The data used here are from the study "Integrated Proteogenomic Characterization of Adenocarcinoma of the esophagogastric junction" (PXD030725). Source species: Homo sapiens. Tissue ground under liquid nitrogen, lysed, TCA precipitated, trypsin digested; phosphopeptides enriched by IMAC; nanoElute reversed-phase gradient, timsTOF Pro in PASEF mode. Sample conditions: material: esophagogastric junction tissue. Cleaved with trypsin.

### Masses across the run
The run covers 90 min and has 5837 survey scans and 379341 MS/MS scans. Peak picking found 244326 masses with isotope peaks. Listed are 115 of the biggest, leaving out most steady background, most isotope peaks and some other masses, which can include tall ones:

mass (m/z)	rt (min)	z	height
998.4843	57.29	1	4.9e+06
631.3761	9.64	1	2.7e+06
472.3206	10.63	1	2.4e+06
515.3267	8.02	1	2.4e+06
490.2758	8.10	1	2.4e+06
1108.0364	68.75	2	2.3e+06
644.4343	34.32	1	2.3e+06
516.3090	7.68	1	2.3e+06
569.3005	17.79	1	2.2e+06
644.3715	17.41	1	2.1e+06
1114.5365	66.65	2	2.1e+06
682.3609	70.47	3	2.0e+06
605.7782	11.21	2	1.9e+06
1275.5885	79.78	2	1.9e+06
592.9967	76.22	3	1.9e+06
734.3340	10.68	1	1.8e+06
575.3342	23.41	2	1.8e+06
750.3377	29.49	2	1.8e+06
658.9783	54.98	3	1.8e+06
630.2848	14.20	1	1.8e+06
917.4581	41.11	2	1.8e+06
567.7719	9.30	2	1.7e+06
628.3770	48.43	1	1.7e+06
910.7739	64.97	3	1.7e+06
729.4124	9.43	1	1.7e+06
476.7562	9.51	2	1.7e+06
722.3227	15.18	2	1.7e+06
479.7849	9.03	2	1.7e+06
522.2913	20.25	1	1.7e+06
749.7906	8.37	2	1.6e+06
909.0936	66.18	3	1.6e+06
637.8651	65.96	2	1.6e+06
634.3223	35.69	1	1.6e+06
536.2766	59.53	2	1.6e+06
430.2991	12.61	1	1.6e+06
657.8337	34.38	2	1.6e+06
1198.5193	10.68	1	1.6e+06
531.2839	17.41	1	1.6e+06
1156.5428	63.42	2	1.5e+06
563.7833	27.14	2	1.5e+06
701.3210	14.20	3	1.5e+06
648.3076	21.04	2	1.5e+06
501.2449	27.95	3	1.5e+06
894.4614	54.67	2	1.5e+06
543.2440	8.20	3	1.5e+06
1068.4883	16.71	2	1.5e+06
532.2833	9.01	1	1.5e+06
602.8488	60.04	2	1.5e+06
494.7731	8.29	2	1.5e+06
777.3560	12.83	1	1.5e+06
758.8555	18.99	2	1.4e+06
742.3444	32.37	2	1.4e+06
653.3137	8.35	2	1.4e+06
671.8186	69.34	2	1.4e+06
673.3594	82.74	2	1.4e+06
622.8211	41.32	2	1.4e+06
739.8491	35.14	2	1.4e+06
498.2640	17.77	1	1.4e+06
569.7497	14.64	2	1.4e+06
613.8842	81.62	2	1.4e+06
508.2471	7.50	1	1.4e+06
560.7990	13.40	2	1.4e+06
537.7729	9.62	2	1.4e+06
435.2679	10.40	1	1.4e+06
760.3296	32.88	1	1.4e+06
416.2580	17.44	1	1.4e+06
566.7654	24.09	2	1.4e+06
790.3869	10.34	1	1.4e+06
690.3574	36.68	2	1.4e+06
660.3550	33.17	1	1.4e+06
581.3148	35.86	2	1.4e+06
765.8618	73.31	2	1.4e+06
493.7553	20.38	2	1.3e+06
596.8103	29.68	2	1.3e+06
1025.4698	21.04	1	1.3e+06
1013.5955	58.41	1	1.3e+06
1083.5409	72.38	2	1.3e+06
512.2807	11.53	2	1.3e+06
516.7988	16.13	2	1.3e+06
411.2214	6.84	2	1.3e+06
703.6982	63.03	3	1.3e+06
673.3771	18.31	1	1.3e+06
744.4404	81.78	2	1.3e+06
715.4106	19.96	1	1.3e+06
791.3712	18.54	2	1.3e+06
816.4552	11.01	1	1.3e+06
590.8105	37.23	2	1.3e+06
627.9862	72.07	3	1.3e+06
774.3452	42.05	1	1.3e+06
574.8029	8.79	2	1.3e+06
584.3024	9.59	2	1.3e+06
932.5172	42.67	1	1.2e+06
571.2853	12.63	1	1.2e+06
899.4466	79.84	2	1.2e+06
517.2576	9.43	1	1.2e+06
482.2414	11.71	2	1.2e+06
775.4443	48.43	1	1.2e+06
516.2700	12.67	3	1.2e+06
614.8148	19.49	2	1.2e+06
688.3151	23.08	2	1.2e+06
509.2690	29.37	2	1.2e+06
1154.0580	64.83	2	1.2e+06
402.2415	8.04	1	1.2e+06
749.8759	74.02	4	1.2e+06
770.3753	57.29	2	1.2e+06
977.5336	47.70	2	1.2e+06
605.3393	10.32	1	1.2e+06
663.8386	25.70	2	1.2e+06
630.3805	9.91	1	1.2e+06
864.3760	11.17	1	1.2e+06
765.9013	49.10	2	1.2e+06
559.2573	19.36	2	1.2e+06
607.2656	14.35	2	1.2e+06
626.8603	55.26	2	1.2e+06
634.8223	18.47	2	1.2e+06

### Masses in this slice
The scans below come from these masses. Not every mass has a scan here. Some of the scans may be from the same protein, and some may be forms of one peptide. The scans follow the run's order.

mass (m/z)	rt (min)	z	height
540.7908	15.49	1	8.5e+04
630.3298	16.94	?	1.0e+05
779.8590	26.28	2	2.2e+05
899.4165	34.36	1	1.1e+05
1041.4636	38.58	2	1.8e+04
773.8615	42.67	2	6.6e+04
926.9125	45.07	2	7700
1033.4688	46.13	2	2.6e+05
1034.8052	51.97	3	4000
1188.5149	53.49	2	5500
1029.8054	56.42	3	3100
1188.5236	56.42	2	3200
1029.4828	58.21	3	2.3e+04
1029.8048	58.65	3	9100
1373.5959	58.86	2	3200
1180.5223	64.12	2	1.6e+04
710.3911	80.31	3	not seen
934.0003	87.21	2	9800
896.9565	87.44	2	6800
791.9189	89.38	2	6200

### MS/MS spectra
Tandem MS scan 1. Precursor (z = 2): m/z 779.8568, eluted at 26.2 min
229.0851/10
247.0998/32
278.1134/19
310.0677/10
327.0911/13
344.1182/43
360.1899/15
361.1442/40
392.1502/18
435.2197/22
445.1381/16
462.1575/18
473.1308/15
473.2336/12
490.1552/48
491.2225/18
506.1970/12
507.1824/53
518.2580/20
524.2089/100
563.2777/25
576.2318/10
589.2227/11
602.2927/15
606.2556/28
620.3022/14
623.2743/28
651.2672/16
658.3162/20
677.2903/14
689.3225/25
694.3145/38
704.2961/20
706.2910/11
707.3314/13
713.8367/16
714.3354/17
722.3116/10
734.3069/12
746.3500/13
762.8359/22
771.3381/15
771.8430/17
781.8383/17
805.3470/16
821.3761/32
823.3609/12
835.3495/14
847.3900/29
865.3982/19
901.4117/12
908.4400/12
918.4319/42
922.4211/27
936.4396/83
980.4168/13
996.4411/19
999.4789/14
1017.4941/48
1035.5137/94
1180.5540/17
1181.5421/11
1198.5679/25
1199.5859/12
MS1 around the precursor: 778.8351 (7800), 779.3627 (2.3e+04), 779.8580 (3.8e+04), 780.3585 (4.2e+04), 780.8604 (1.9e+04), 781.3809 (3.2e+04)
Call: ITYGQGSGTAVYNNN (prob. 0.99)
Protein: Olfactomedin-4 (OLFM4, Q6UX06)
Assigned peaks:
- y2+, 247.10
- int. YN, 278.11
- y3-NH3+, 344.12
- b3-H2O+, 360.19
- y3+, 361.14
- b4+, 435.22
- int. VYNN, 491.22
- y4-H2O+, 506.20
- y4-NH3+, 507.18
- y4+, 524.21
- b5+, 563.28
- b6-H2O+, 602.29
- y5-NH3+, 606.26
- b6+, 620.30
- y5+, 623.27
- y6-NH3+, 677.29
- b7-H2O+, 689.32
- y6+, 694.31
- b7+, 707.33
- b8-H2O+, 746.35
- parent-NH3++, 771.34
- parent-NH3++ isotope, 771.84
- y8-NH3+, 835.35
- b9-H2O+, 847.39
- b9+, 865.40
- a10+, 908.44
- b10-H2O+, 918.43
- b10+, 936.44
- y10+, 996.44
- b11-H2O+, 1017.49
- b11+, 1035.51
- b12-H2O+, 1180.55
- b12-NH3+, 1181.54
- b12+, 1198.57

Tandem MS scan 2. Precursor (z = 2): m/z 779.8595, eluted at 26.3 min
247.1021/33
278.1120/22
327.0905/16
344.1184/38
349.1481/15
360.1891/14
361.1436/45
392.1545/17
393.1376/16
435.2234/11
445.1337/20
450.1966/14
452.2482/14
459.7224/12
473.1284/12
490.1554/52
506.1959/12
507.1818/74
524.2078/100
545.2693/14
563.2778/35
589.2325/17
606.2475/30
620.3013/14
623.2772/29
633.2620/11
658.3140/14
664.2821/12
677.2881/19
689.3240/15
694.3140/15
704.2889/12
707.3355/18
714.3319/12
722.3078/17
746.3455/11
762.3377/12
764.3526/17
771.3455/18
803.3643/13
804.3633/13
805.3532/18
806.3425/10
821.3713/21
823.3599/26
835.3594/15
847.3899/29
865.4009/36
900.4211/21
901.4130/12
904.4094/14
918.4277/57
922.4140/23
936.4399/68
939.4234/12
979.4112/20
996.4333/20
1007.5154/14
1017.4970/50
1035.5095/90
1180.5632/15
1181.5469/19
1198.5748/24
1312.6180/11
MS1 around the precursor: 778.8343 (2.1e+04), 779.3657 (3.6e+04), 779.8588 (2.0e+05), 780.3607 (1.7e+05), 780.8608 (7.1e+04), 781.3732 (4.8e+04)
Same precursor as scan 1 and at about the same time. Shared peaks include scan 1's b11+, b12+, y2+, y3+, y4+, y5+, y6+ and y10+.
Call: ITYGQGSGTAVYNNN (prob. 0.99)
Protein: Olfactomedin-4 (OLFM4, Q6UX06)
Assigned peaks:
- y2+, 247.10
- int. YN, 278.11
- y3-NH3+, 344.12
- int. YGQ, 349.15
- b3-H2O+, 360.19
- y3+, 361.14
- int. YNN, 392.15
- b4+, 435.22
- int. TYGQ, 450.20
- y4-H2O+, 506.20
- y4-NH3+, 507.18
- y4+, 524.21
- b5-H2O+, 545.27
- b5+, 563.28
- y5-NH3+, 606.25
- b6+, 620.30
- y5+, 623.28
- y6-NH3+, 677.29
- b7-H2O+, 689.32
- y6+, 694.31
- b7+, 707.34
- b8-H2O+, 746.35
- b8+, 764.35
- parent-NH3++, 771.35
- y8-NH3+, 835.36
- b9-H2O+, 847.39
- b9+, 865.40
- b10-H2O+, 918.43
- b10+, 936.44
- y9+, 939.42
- y10-NH3+, 979.41
- y10+, 996.43
- a11+, 1007.52
- b11-H2O+, 1017.50
- b11+, 1035.51
- b12-H2O+, 1180.56
- b12-NH3+, 1181.55
- b12+, 1198.57
- b13+, 1312.62

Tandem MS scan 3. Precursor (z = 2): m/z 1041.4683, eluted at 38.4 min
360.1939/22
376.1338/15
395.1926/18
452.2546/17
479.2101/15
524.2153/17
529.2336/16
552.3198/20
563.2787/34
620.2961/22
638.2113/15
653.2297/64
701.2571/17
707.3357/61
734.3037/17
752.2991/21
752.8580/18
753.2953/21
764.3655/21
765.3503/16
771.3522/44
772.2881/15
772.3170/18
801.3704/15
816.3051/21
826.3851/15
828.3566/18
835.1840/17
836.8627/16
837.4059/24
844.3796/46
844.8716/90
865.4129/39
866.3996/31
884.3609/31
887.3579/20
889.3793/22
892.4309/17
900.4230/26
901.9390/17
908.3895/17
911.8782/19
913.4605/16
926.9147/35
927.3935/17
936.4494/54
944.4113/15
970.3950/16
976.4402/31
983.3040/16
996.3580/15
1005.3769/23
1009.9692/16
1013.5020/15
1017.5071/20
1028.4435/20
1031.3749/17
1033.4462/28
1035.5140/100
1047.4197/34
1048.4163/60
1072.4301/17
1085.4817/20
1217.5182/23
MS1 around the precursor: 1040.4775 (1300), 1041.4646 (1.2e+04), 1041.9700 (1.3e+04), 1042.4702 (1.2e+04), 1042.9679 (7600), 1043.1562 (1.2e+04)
Against scan 2, this peptide measures about 523.22 Da heavier. Recurring here: scan 2's b5+, b6+, b7+, b8+, b9+, b10+ and b11+. Moved by the same mass: scan 2's y3+ to 884.36 (y7+ here), y4+ to 1047.42 (y8+ here), y6+ to 1217.52 (y10+ here).
Call: ITYGQGSGTAVYNNNM[+15.9949]YVN (prob. 0.99)
Protein: Olfactomedin-4 (OLFM4, Q6UX06)
Assigned peaks:
- b3-H2O+, 360.19
- y3+, 395.19
- y4-H2O+, 524.22
- b5+, 563.28
- b6+, 620.30
- b7+, 707.34
- y6-NH3+, 753.30
- b8+, 764.37
- a9+, 837.41
- b9+, 865.41
- y7+, 884.36
- b10+, 936.45
- b11-H2O+, 1017.51
- b11+, 1035.51
- y8+, 1047.42
- y10+, 1217.52

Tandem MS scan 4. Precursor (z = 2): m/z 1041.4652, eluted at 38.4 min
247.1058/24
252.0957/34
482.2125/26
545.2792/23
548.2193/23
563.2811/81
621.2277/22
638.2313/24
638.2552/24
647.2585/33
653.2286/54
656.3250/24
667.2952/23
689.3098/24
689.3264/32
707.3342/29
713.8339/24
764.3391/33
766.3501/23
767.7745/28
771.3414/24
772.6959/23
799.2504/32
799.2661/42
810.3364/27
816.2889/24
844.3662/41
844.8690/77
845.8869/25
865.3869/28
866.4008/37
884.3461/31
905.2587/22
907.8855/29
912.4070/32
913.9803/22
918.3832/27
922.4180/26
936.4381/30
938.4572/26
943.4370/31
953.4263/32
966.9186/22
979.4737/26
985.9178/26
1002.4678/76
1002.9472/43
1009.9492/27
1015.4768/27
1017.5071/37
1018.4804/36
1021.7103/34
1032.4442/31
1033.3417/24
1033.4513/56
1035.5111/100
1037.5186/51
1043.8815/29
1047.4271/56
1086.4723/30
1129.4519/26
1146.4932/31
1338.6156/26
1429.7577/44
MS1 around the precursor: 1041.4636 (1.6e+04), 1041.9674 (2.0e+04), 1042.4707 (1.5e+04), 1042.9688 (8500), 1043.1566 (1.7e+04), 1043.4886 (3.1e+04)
Same precursor as scan 3 and at about the same time. Recurring here: scan 3's b5+, b7+, b10+, b11+, y7+ and y8+.
Call: ITYGQGSGTAVYNNNM[+15.9949]YVN (prob. 0.90)
Protein: Olfactomedin-4 (OLFM4, Q6UX06)
Assigned peaks:
- b5-H2O+, 545.28
- b5+, 563.28
- b7-H2O+, 689.33
- b7+, 707.33
- y7+, 884.35
- b10+, 936.44
- b11-H2O+, 1017.51
- b11-NH3+, 1018.48
- parent-H2O++, 1032.44
- b11+, 1035.51
- y8+, 1047.43
- y9-NH3+, 1129.45
- y9+, 1146.49

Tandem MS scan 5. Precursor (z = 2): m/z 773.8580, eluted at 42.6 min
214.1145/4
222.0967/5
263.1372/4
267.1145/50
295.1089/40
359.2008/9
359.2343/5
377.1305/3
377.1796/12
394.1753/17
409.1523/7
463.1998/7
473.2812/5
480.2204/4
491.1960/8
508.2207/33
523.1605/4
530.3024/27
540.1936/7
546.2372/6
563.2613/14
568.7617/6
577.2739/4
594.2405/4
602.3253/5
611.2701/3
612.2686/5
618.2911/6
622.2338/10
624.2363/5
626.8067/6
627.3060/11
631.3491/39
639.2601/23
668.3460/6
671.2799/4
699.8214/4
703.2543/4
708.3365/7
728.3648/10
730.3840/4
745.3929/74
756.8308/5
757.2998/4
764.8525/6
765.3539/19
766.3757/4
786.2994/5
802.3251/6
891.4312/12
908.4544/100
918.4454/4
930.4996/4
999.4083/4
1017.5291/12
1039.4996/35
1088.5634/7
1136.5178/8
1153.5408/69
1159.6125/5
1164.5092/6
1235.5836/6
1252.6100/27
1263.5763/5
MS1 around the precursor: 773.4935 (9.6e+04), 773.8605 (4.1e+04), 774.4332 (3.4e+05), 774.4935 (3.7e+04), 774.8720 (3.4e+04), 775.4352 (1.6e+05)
Call: MYVNMYNTGNIAR (prob. 0.99)
Protein: Olfactomedin-4 (OLFM4, Q6UX06)
Assigned peaks:
- int. YV, 263.14
- a2+, 267.11
- b2+, 295.11
- y3+, 359.23
- int. YVN, 377.18
- b3+, 394.18
- int. NMY, 409.15
- y4+, 473.28
- b4-NH3+, 491.20
- b4+, 508.22
- y5+, 530.30
- y10-NH3++, 568.76
- y10++, 577.27
- a5+, 611.27
- y11-NH3++, 618.29
- b5-NH3+, 622.23
- y11++, 626.81
- y6+, 631.35
- b5+, 639.26
- y12-NH3++, 699.82
- y12++, 708.34
- y7-NH3+, 728.36
- y7+, 745.39
- parent-H2O++, 764.85
- b6+, 802.33
- y8-NH3+, 891.43
- y8+, 908.45
- b8-H2O+, 999.41
- y9+, 1039.50
- y10-NH3+, 1136.52
- y10+, 1153.54
- y11-NH3+, 1235.58
- y11+, 1252.61

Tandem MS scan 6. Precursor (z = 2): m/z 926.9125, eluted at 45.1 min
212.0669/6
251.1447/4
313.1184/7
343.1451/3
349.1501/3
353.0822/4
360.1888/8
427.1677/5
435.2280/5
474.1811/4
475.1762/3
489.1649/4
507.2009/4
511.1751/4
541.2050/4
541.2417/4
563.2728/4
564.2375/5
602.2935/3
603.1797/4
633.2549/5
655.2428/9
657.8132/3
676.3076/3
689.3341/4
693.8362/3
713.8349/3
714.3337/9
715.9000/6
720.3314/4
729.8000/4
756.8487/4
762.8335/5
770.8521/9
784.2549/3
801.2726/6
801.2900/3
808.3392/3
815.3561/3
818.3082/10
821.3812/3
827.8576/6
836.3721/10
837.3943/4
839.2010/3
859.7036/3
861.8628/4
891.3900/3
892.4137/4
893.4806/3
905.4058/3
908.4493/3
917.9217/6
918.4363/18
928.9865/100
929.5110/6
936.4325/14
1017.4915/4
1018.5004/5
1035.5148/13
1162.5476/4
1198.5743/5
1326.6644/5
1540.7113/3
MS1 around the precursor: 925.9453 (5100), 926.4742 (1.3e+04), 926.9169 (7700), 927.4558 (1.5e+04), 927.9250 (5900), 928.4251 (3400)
Relative to scan 2, this peptide measures about 294.11 Da heavier. The peaks in common include scan 2's b4+, b5+, b10+, b11+ and b12+. Moved by the same mass: that scan's y2+ to 541.21 (y4+ here), y3+ to 655.24 (y5+ here), y4+ to 818.31 (y6+ here).
Call: ITYGQGSGTAVYNNNMY (prob. 0.99)
Protein: Olfactomedin-4 (OLFM4, Q6UX06)
Assigned peaks:
- y2+, 313.12
- int. YGQ, 349.15
- b3-H2O+, 360.19
- y3+, 427.17
- b4+, 435.23
- y4+, 541.21
- b5+, 563.27
- b6-H2O+, 602.29
- y5+, 655.24
- b7-H2O+, 689.33
- y6-NH3+, 801.29
- y6+, 818.31
- a10+, 908.45
- parent-H2O++, 917.92
- b10-H2O+, 918.44
- b10+, 936.43
- b11-H2O+, 1017.49
- b11-NH3+, 1018.50
- b11+, 1035.51
- b12+, 1198.57
- b15+, 1540.71

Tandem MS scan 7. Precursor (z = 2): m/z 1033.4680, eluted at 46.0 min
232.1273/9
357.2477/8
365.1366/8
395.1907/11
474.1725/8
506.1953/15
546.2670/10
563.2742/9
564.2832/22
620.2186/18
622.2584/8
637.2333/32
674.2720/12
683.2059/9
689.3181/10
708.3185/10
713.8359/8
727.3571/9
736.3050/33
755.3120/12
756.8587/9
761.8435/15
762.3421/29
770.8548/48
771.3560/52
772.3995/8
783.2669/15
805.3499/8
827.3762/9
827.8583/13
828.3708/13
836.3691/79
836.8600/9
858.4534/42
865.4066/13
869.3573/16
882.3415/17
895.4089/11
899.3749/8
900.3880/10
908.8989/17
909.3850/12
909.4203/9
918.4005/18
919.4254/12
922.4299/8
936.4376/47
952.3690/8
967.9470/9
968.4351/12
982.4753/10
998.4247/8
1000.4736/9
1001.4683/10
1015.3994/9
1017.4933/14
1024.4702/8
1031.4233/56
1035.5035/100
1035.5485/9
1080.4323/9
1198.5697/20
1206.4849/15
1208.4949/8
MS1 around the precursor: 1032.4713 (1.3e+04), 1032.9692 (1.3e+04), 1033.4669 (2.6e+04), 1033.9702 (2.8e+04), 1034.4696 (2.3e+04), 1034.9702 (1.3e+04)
Relative to scan 4, the neutral mass is about 15.99 Da lighter. Recurring here: that scan's b5+, b10+ and b11+. Shifted by that mass: scan 4's y8+ to 1031.42.
Call: ITYGQGSGTAVYNNNMYVN (prob. 0.90)
Protein: Olfactomedin-4 (OLFM4, Q6UX06)
Assigned peaks:
- y2+, 232.13
- y3+, 395.19
- int. NNNM, 474.17
- int. YNNN, 506.20
- b5+, 563.27
- b7-H2O+, 689.32
- b9+, 865.41
- b10-NH3+, 919.43
- b10+, 936.44
- b11-H2O+, 1017.49
- parent-H2O++, 1024.47
- y8+, 1031.42
- b11+, 1035.50
- b12+, 1198.57

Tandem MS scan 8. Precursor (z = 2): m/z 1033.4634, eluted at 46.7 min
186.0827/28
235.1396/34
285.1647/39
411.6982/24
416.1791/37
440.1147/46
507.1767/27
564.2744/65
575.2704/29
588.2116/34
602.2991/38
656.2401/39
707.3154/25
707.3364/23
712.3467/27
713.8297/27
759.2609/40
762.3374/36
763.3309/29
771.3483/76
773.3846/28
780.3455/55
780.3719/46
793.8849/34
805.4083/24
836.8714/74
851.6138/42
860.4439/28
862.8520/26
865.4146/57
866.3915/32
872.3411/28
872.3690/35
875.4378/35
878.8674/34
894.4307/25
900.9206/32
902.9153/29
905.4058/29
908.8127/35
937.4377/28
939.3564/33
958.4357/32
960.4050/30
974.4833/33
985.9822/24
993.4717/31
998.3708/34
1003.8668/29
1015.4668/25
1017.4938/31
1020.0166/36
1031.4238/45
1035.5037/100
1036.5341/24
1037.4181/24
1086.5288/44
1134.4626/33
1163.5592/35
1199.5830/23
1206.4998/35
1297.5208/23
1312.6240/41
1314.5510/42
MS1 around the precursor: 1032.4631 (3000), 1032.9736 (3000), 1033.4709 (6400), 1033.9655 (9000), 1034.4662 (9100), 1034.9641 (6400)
The same precursor as scan 7. The peaks in common include that scan's b9+, b11+ and y8+.
Call: ITYGQGSGTAVYNNNMYVN (prob. 0.60)
Protein: Olfactomedin-4 (OLFM4, Q6UX06), if the peptide is right
Assigned peaks:
- b6-H2O+, 602.30
- b7+, 707.34
- b9+, 865.41
- b11-H2O+, 1017.49
- y8+, 1031.42
- b11+, 1035.50
- b13+, 1312.62

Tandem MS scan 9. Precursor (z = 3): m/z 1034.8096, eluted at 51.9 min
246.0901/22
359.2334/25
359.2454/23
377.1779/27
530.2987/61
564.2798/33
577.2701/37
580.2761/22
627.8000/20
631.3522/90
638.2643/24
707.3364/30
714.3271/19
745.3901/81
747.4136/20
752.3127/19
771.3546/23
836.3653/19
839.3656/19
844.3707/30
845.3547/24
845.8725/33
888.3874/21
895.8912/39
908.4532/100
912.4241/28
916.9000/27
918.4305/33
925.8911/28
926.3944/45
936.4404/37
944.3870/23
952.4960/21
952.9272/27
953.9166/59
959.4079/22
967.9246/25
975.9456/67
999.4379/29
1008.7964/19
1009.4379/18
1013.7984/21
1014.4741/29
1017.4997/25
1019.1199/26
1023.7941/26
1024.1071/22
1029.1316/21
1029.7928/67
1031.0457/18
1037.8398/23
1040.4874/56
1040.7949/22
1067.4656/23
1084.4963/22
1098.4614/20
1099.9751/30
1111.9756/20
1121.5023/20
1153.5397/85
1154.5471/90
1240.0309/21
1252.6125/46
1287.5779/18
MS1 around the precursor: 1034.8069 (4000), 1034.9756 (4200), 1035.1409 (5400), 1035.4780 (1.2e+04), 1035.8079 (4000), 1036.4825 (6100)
Against scan 5, this peptide measures about 1555.71 Da heavier. Recurring here: scan 5's y5+, y6+, y7+, y8+, y10+, y10++ and y11+.
Call: ITYGQGSGTAVYNNNM[+15.9949]YVNMYNTGNIAR (prob. 0.90)
Protein: Olfactomedin-4 (OLFM4, Q6UX06)
Assigned peaks:
- y3+, 359.25
- y5+, 530.30
- y10++, 577.27
- y6+, 631.35
- b7+, 707.34
- y7+, 745.39
- y15++, 895.89
- y8+, 908.45
- b10-H2O+, 918.43
- b10+, 936.44
- y16++, 952.93
- b11-H2O+, 1017.50
- parent-NH3+++, 1029.13
- y10+, 1153.54
- y10+ isotope, 1154.55
- y11+, 1252.61

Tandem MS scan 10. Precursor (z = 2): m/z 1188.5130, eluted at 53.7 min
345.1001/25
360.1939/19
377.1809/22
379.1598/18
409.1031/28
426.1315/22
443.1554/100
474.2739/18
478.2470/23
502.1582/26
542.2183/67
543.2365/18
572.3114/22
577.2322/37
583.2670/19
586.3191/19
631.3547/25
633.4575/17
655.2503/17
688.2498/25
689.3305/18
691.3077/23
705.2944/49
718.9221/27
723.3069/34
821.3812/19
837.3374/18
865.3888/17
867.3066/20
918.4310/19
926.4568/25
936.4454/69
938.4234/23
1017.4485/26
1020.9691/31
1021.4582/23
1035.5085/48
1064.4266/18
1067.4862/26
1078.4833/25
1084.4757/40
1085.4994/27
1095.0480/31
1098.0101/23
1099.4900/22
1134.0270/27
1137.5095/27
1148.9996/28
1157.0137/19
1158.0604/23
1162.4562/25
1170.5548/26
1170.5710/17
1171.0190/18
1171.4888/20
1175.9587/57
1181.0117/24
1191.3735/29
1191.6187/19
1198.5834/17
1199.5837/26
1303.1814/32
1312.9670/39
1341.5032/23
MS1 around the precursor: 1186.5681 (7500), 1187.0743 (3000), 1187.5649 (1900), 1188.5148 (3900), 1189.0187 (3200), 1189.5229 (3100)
Compared with scan 3, the neutral mass is about 294.09 Da heavier. Recurring here: scan 3's b10+ and b11+. Shifted by that mass: that scan's y8+ to 1341.50 (y10+ here).
Call: ITYGQGSGTAVYNNNMYVNM[+15.9949]Y (prob. 0.90)
Protein: Olfactomedin-4 (OLFM4, Q6UX06)
Assigned peaks:
- b3-H2O+, 360.19
- int. VYN, 377.18
- y3-CH4SO+, 379.16
- y3-NH3+, 426.13
- y3+, 443.16
- y4+, 542.22
- b7-H2O+, 689.33
- y5+, 705.29
- b9+, 865.39
- b10-H2O+, 918.43
- b10+, 936.45
- b11+, 1035.51
- y8+, 1064.43
- a12+, 1170.57
- b12+, 1198.58
- y10+, 1341.50

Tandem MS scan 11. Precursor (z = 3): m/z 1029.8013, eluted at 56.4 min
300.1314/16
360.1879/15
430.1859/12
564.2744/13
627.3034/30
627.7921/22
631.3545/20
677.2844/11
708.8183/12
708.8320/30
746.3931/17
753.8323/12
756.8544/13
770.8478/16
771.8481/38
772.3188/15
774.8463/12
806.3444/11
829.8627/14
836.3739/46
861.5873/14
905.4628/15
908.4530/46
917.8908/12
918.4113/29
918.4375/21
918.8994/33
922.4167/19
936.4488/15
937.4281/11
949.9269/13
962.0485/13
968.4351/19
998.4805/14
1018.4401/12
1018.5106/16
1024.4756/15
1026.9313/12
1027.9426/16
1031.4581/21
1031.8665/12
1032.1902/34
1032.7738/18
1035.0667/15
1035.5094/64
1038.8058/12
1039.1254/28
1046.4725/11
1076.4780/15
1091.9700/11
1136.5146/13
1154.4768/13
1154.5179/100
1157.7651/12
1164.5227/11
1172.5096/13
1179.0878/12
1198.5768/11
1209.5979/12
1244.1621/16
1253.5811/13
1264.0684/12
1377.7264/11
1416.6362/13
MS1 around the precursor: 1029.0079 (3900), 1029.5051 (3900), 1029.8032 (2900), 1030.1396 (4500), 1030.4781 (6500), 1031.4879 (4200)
Compared with scan 9, this peptide measures about 15.02 Da lighter. Shared peaks include that scan's b10+, y6+ and y8+.
Call: ITYGQGSGTAVYNNNMYVN[+0.9840]MYNTGNIAR (prob. 0.85)
Protein: Olfactomedin-4 (OLFM4, Q6UX06)
Assigned peaks:
- b3-H2O+, 360.19
- y11++, 627.30
- y6+, 631.35
- y12++, 708.83
- y8+, 908.45
- b10-H2O+, 918.44
- b10+, 936.45
- y17-NH3++, 1018.44
- y17++, 1026.93
- b11+, 1035.51
- y18++, 1076.48
- y10-H2O+, 1136.51
- y10+, 1154.52
- b12+, 1198.58
- y11+, 1253.58
- y12+, 1416.64

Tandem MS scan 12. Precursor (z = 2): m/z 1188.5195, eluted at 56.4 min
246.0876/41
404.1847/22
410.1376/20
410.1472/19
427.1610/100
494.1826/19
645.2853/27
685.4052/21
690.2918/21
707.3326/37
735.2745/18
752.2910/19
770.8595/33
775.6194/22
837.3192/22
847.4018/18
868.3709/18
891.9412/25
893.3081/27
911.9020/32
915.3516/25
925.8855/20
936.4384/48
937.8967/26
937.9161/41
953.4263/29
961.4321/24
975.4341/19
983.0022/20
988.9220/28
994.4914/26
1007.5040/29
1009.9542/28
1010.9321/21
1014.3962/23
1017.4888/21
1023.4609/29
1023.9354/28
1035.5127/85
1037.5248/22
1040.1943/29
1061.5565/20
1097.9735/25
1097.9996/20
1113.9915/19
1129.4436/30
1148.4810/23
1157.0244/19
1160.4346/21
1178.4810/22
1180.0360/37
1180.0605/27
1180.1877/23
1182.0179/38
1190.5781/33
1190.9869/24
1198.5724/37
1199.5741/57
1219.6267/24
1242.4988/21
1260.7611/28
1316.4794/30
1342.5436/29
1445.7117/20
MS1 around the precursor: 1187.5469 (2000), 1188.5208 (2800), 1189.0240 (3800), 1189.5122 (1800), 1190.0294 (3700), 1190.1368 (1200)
The same precursor as scan 10, but 3 min later. A modification may sit on another residue here, which would move the fragments between the two sites. Shared peaks include that scan's b10+, b11+ and b12+.
Call: ITYGQGSGTAVYNNNM[+15.9949]YVNMY (prob. 0.85)
Protein: Olfactomedin-4 (OLFM4, Q6UX06)
Assigned peaks:
- y3-NH3+, 410.14
- y3+, 427.16
- b7+, 707.33
- b9-H2O+, 847.40
- b10+, 936.44
- b11-H2O+, 1017.49
- b11+, 1035.51
- y9+, 1178.48
- b12+, 1198.57

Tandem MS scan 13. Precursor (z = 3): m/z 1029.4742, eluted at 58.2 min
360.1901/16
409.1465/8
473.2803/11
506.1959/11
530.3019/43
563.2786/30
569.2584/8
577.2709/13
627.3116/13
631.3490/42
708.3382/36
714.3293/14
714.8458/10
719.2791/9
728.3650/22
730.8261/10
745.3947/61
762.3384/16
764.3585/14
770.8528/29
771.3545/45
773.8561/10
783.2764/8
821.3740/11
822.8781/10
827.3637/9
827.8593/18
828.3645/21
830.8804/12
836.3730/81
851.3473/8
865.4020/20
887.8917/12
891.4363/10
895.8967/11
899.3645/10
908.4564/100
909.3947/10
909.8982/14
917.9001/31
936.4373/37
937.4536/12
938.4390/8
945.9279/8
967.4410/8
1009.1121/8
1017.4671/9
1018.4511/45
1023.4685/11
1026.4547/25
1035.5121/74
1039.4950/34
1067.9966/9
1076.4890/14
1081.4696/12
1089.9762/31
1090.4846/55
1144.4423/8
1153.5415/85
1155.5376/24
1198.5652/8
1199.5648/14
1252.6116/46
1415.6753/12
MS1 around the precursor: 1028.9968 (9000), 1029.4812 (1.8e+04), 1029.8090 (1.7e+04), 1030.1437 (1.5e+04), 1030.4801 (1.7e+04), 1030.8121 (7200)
Compared with scan 11, the neutral mass is about 0.98 Da lighter. The peaks in common include scan 11's b10+, b11+, b12+, y6+ and y8+. Moved by the same mass, divided by the ion's charge: that scan's y10+ to 1153.54, y11+ to 1252.61, y12+ to 1415.68, y12++ to 708.34, y17++ to 1026.45.
Call: ITYGQGSGTAVYNNNMYVNMYNTGNIAR (prob. 0.99)
Protein: Olfactomedin-4 (OLFM4, Q6UX06)
Assigned peaks:
- b3-H2O+, 360.19
- y4+, 473.28
- int. YNNN, 506.20
- y5+, 530.30
- b5+, 563.28
- y10++, 577.27
- y6+, 631.35
- y12++, 708.34
- y7-NH3+, 728.37
- y7+, 745.39
- b8+, 764.36
- y13++, 773.86
- y14++, 830.88
- b9+, 865.40
- y15++, 887.89
- y8-NH3+, 891.44
- y8+, 908.46
- b10+, 936.44
- parent-H2O+++, 1023.47
- y17++, 1026.45
- b11+, 1035.51
- y9+, 1039.50
- y10+, 1153.54
- b12+, 1198.57
- y11+, 1252.61
- y12+, 1415.68

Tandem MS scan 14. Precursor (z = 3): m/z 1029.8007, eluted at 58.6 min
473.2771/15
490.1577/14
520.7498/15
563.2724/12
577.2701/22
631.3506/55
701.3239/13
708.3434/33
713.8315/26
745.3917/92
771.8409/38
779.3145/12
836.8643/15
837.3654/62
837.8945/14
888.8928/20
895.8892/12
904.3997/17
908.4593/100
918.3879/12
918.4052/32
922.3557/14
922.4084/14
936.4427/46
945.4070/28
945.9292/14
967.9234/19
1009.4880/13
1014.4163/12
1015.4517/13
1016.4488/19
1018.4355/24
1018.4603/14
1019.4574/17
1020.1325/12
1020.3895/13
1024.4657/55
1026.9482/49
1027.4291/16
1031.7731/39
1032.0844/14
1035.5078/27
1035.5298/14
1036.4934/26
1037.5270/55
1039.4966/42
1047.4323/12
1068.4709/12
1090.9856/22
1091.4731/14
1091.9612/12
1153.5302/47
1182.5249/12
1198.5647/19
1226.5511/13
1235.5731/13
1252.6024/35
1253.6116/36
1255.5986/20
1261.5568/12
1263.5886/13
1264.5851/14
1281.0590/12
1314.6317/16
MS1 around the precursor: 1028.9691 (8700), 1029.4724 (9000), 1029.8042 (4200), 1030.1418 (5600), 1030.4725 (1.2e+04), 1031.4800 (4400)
The same precursor as scan 11, but 2 min later. A modification may sit on another residue here, which would move the fragments between the two sites. Recurring here: scan 11's b10+, b11+, b12+, y6+, y8+ and y17++.
Call: ITYGQGSGTAVYNNN[+0.9840]MYVNMYNTGNIAR (prob. 0.55); or ITYGQGSGTAVYNN[+0.9840]NMYVNMYNTGNIAR (prob. 0.20); or ITYGQGSGTAVYN[+0.9840]NNMYVNMYNTGNIAR (prob. 0.10)
Positional isomers that this scan does not fully resolve.
Protein: Olfactomedin-4 (OLFM4, Q6UX06)
Assigned peaks (top candidate):
- y4+, 473.28
- b5+, 563.27
- y10++, 577.27
- y6+, 631.35
- y12++, 708.34
- y7+, 745.39
- y8+, 908.46
- b10+, 936.44
- y16++, 945.41
- y17-NH3++, 1018.44
- y17++, 1026.95
- b11+, 1035.51
- y9+, 1039.50
- y10+, 1153.53
- y21-NH3++, 1182.52
- b12+, 1198.56
- y11-NH3+, 1235.57
- y11+, 1252.60
- y11+ isotope, 1253.61

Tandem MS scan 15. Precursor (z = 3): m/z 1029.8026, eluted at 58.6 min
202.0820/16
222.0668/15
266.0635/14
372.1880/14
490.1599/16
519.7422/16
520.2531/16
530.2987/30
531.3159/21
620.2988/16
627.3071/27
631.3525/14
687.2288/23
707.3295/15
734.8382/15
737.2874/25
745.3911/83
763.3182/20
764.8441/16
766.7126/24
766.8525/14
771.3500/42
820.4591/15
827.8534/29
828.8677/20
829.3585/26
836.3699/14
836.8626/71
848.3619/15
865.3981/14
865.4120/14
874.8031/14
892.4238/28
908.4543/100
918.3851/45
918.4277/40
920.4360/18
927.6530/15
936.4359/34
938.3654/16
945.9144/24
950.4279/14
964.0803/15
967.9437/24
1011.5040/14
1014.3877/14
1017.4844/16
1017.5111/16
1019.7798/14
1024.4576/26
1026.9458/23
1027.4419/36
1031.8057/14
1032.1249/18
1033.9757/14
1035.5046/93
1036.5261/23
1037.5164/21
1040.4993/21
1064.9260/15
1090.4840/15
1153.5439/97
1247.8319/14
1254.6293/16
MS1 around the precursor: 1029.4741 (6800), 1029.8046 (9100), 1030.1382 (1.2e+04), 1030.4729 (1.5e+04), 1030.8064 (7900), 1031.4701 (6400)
Call: ITYGQGSGTAVYN[+0.9840]NNMYVNMYNTGNIAR (prob. 0.30); or ITYGQGSGTAVYNN[+0.9840]NMYVNMYNTGNIAR (prob. 0.20); or ITYGQGSGTAVYNNN[+0.9840]MYVNMYNTGNIAR (prob. 0.20); or ITYGQGSGTAVYNNNMYVNMYNTGNIAR as its M+1 isotope (prob. 0.15)
Protein: Olfactomedin-4 (OLFM4, Q6UX06)
Assigned peaks (top candidate):
- int. GSG, 202.08
- y9++, 520.25
- y5+, 530.30
- b6+, 620.30
- y6+, 631.35
- b7+, 707.33
- y7+, 745.39
- y13-H2O++, 764.84
- b9-NH3+, 848.36
- b9+, 865.40
- y8+, 908.45
- b10-H2O+, 918.43
- b10+, 936.44
- b11-H2O+, 1017.51
- y17++, 1026.95
- y17++ isotope, 1027.44
- b11+, 1035.50
- y10+, 1153.54

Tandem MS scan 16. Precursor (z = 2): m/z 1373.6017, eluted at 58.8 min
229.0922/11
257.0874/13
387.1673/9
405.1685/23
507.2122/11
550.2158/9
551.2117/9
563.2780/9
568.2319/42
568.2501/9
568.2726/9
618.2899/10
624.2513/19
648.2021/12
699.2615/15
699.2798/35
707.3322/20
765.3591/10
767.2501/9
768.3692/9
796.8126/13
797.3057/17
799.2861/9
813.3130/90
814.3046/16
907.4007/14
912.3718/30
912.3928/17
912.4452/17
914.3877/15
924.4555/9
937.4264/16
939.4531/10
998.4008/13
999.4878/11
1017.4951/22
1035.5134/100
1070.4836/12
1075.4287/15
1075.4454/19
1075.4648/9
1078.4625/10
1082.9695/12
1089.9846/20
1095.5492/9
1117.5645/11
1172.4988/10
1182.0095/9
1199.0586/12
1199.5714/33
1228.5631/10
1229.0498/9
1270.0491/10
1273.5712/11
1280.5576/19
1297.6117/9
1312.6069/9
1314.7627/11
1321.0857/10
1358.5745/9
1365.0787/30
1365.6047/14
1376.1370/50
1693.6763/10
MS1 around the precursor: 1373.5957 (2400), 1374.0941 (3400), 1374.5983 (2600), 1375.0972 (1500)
Against scan 13, this peptide measures about 340.21 Da lighter. The peaks in common include scan 13's b5+ and b11+. Shifted by that mass: that scan's y8+ to 568.23 (y5+ here), y9+ to 699.28 (y6+ here), y10+ to 813.31 (y7+ here), y12+ to 1075.45 (y9+ here).
Call: ITYGQGSGTAVYNNNMYVNMYNTGN (prob. 0.90)
Protein: Olfactomedin-4 (OLFM4, Q6UX06)
Assigned peaks:
- int. NN, 229.09
- y4+, 405.17
- y5-H2O+, 550.22
- y5-NH3+, 551.21
- b5+, 563.28
- y5+, 568.23
- y6+, 699.28
- b7+, 707.33
- y7+, 813.31
- b11-H2O+, 1017.50
- b11+, 1035.51
- y9+, 1075.45
- b13+, 1312.61
- parent-NH3++, 1365.08
- y14-H2O+, 1693.68

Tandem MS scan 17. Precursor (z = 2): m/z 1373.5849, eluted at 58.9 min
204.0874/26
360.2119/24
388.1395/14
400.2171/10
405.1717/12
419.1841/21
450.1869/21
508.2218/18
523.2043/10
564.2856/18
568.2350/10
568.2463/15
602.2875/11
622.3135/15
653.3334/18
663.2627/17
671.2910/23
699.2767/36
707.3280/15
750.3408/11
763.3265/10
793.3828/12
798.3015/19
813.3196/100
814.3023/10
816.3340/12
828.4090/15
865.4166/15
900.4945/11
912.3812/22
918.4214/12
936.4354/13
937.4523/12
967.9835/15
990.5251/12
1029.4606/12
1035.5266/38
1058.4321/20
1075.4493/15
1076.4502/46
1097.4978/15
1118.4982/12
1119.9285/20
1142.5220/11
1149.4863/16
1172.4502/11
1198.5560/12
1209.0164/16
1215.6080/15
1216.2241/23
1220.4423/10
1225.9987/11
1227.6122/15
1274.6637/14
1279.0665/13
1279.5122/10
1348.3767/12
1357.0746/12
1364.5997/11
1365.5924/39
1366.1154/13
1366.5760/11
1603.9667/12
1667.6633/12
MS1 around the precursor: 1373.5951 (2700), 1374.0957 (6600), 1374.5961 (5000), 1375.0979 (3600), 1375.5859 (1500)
Same precursor as scan 16 and at about the same time. The peaks in common include that scan's b7+, b11+, y4+, y5+, y6+, y7+ and y9+.
Call: ITYGQGSGTAVYNNNMYVNMYNTGN (prob. 0.90)
Protein: Olfactomedin-4 (OLFM4, Q6UX06)
Assigned peaks:
- y4-NH3+, 388.14
- y4+, 405.17
- int. NMYV, 508.22
- y5+, 568.24
- b6-H2O+, 602.29
- y6+, 699.28
- b7+, 707.33
- y7+, 813.32
- b9+, 865.42
- y8+, 912.38
- b10-H2O+, 918.42
- b10+, 936.44
- b11+, 1035.53
- y9-NH3+, 1058.43
- y9+, 1075.45
- b12+, 1198.56
- parent-H2O++, 1364.60

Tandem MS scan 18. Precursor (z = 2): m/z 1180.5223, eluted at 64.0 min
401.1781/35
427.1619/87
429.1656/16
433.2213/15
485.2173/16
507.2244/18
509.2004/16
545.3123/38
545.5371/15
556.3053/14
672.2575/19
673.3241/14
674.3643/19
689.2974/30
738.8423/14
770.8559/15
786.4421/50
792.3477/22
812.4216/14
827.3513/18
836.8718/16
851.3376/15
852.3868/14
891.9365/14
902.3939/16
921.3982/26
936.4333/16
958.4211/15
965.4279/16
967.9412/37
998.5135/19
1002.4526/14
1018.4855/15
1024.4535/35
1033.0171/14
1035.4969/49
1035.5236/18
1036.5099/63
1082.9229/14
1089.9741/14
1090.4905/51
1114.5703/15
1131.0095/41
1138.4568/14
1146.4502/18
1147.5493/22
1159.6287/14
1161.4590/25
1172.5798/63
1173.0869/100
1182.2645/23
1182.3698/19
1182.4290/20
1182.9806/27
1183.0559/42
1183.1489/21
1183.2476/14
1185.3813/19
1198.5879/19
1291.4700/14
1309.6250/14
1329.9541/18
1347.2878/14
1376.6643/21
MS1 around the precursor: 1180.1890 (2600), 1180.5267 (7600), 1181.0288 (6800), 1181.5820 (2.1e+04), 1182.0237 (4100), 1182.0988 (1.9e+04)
Relative to scan 10, this peptide measures about 15.98 Da lighter. Shared peaks include scan 10's b10+, b11+ and b12+. Moved by the same mass: that scan's y5+ to 689.30.
Call: ITYGQGSGTAVYNNNMYVNMY (prob. 0.75)
Protein: Olfactomedin-4 (OLFM4, Q6UX06), if the peptide is right
Assigned peaks:
- y3+, 427.16
- y4-NH3+, 509.20
- y5-NH3+, 672.26
- y5+, 689.30
- b10+, 936.43
- b11-NH3+, 1018.49
- b11+, 1035.52
- b12+, 1198.59

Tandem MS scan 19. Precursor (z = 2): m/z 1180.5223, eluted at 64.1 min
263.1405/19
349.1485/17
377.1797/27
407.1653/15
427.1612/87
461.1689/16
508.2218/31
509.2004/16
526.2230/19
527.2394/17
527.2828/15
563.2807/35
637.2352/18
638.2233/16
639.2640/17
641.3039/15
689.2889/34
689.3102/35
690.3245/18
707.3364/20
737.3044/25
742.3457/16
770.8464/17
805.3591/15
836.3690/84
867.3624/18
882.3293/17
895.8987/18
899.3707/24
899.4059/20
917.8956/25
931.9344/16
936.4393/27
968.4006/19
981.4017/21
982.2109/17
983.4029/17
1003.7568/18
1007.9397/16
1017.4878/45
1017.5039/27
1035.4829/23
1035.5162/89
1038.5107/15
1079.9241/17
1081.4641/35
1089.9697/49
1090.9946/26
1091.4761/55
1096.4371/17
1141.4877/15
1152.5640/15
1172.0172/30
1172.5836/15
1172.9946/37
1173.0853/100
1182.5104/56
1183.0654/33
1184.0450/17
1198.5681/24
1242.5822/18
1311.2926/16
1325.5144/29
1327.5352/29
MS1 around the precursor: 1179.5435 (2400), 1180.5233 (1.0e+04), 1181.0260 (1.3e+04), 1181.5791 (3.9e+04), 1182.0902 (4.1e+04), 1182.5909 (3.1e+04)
Against scan 10, the neutral mass is about 15.98 Da lighter. Shared peaks include scan 10's b10+, b11+ and b12+. Moved by the same mass: scan 10's y10+ to 1325.51.
Call: ITYGQGSGTAVYNNNMYVNMY (prob. 0.90)
Protein: Olfactomedin-4 (OLFM4, Q6UX06)
Assigned peaks:
- int. YGQ, 349.15
- int. VYN, 377.18
- y3+, 427.16
- y4-H2O+, 508.22
- y4-NH3+, 509.20
- y4+, 526.22
- b5+, 563.28
- y5+, 689.29
- b7+, 707.34
- b10+, 936.44
- b11-H2O+, 1017.50
- b11+, 1035.52
- parent-NH3++, 1172.02
- b12+, 1198.57
- y10+, 1325.51

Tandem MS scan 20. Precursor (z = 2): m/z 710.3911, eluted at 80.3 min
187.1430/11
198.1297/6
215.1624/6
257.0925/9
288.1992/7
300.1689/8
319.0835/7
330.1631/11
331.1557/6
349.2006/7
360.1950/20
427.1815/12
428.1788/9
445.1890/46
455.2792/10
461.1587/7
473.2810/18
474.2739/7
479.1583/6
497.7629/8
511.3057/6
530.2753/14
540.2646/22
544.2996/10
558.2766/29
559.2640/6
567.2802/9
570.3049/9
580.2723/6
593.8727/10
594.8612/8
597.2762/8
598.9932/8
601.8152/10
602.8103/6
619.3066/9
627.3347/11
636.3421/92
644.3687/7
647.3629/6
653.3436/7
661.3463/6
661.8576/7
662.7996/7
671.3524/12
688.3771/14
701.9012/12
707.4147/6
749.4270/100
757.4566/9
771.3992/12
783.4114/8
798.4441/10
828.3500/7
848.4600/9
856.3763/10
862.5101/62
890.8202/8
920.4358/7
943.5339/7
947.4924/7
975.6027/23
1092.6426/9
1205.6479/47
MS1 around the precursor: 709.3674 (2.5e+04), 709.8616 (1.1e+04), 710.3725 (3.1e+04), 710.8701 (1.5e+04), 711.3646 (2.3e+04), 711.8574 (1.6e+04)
Call: TLDDLLLYINAR (prob. 0.99)
Protein: Olfactomedin-4 (OLFM4, Q6UX06)
Assigned peaks:
- a2+, 187.14
- b3+, 330.16
- y3+, 360.20
- b4-H2O+, 427.18
- b4+, 445.19
- y4+, 473.28
- a5+, 530.28
- b5-H2O+, 540.26
- b5+, 558.28
- y5-NH3+, 619.31
- y5+, 636.34
- b6-H2O+, 653.34
- b6+, 671.35
- y6+, 749.43
- y7+, 862.51
- b8+, 947.49
- y8+, 975.60
- y10+, 1205.65

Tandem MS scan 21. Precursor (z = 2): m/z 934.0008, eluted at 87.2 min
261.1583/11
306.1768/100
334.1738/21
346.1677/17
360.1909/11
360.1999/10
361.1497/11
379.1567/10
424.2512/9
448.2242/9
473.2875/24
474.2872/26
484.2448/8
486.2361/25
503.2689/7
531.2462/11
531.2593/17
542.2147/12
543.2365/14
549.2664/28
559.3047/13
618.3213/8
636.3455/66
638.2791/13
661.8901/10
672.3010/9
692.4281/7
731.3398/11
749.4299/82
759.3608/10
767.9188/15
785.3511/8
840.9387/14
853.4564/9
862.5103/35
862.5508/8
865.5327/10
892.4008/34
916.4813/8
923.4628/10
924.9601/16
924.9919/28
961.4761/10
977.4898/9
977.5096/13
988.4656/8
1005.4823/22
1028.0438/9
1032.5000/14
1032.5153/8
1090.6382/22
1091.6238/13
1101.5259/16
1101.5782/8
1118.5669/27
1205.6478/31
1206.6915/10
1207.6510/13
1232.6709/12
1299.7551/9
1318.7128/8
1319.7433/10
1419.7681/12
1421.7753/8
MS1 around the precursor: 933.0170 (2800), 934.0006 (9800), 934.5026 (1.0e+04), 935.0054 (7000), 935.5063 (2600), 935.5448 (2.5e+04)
Relative to scan 20, this peptide measures about 447.22 Da heavier. The peaks in common include that scan's y3+, y4+, y5+, y6+, y7+ and y10+. Shifted by that mass: that scan's b4+ to 892.40 (b7+ here), b5+ to 1005.48 (b8+ here), b6+ to 1118.57 (b9+ here).
Call: [+57.0215]-LYNTLDDLLLYINAR (prob. 0.70)
Protein: Olfactomedin-4 (OLFM4, Q6UX06), if the peptide is right
Assigned peaks:
- a2+, 306.18
- b2+, 334.17
- y3+, 360.20
- int. YNT-H2O, 361.15
- int. YNT, 379.16
- b3+, 448.22
- y4+, 473.29
- b4-H2O+, 531.26
- b4+, 549.27
- y5+, 636.35
- y6+, 749.43
- b6-H2O+, 759.36
- y7+, 862.51
- b7+, 892.40
- parent-H2O++, 924.99
- a8+, 977.49
- b8-NH3+, 988.47
- b8+, 1005.48
- y9+, 1090.64
- b9-NH3+, 1101.53
- b9+, 1118.57
- y10+, 1205.65
- y11+, 1318.71
- y12+, 1419.77

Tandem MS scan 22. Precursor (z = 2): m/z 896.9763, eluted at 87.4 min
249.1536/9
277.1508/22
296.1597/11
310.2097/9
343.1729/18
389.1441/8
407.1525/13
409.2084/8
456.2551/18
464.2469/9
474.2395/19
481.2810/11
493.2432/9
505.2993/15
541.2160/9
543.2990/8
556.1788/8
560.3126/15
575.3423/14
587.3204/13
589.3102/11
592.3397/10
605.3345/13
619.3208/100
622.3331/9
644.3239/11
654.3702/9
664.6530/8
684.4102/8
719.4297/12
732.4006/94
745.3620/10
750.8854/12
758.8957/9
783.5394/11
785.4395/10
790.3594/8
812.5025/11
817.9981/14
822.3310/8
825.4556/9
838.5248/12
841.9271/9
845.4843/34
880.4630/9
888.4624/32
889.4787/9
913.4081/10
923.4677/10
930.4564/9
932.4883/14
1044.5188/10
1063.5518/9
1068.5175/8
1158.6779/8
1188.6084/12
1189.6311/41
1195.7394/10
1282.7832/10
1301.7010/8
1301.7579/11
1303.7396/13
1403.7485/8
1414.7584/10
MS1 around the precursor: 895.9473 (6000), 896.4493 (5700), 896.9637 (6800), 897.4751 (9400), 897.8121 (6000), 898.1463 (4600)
Call: LYNTLDDLLLYIN[-17.0265]AR (prob. 0.70)
Protein: Olfactomedin-4 (OLFM4, Q6UX06), if the peptide is right
Assigned peaks:
- b2+, 277.15
- y3+, 343.17
- y4+, 456.26
- b4-H2O+, 474.24
- b5-H2O+, 587.32
- b5+, 605.33
- y5+, 619.32
- y6+, 732.40
- y13++, 758.90
- y7+, 845.48
- parent-NH3++, 888.46
- b8-H2O+, 930.46
- b9-NH3+, 1044.52
- y10+, 1188.61
- y11+, 1301.70

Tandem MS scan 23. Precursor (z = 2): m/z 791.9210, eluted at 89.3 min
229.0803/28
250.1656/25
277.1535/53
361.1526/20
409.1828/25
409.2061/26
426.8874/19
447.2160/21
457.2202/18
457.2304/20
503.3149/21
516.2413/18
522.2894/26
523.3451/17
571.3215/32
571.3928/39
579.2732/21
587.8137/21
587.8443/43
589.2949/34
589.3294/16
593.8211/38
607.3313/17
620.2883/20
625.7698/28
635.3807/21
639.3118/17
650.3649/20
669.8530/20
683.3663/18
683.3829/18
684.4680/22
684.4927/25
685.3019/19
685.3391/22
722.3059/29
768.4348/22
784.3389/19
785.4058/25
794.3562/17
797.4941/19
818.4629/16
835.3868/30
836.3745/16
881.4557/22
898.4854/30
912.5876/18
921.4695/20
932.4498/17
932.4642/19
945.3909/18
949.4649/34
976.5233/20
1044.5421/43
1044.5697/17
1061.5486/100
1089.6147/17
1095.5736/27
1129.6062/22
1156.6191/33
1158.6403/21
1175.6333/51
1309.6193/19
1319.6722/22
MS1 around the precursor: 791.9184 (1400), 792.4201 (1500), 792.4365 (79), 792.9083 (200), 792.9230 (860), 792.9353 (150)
Call: LYNTLDDLLLYIN (prob. 0.65)
Protein: Olfactomedin-4 (OLFM4, Q6UX06), if the peptide is right
Assigned peaks:
- b2+, 277.15
- y3+, 409.21
- int. LDDL, 457.23
- y4+, 522.29
- y5+, 635.38
- b7+, 835.39
- b9+, 1061.55
- b10-H2O+, 1156.62
- b11-H2O+, 1319.67

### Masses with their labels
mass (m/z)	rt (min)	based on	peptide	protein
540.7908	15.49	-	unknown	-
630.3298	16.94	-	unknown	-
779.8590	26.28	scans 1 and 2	ITYGQGSGTAVYNNN	OLFM4
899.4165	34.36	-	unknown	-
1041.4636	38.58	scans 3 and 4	ITYGQGSGTAVYNNNM[+15.9949]YVN	OLFM4
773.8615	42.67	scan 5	MYVNMYNTGNIAR	OLFM4
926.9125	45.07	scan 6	ITYGQGSGTAVYNNNMY	OLFM4
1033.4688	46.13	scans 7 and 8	ITYGQGSGTAVYNNNMYVN	OLFM4
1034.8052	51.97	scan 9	ITYGQGSGTAVYNNNM[+15.9949]YVNMYNTGNIAR	OLFM4
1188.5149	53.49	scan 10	ITYGQGSGTAVYNNNMYVNM[+15.9949]Y	OLFM4
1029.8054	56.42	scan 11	ITYGQGSGTAVYNNNMYVN[+0.9840]MYNTGNIAR	OLFM4
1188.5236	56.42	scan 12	ITYGQGSGTAVYNNNM[+15.9949]YVNMY	OLFM4
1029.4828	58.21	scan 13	ITYGQGSGTAVYNNNMYVNMYNTGNIAR	OLFM4
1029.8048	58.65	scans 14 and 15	ITYGQGSGTAVYNNN[+0.9840]MYVNMYNTGNIAR (site uncertain)	OLFM4
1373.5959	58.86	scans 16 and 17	ITYGQGSGTAVYNNNMYVNMYNTGN	OLFM4
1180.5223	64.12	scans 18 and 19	ITYGQGSGTAVYNNNMYVNMY	OLFM4
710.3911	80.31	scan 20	TLDDLLLYINAR	OLFM4
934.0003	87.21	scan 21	[+57.0215]-LYNTLDDLLLYINAR (uncertain)	OLFM4, if the peptide is right
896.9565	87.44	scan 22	LYNTLDDLLLYIN[-17.0265]AR (uncertain)	OLFM4, if the peptide is right
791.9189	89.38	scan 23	LYNTLDDLLLYIN (uncertain)	OLFM4, if the peptide is right

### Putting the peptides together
- Scans 1, 2, 3, 4, 5, 6, 7, 9, 10, 11, 12, 13, 14, 15, 16, 17, 19 and 20: 8 peptides of Olfactomedin-4 (OLFM4, Q6UX06). These scans cover residues 308-319 and 323-350 of its 510 residues. Scans 8, 18, 21, 22 and 23 may belong here too.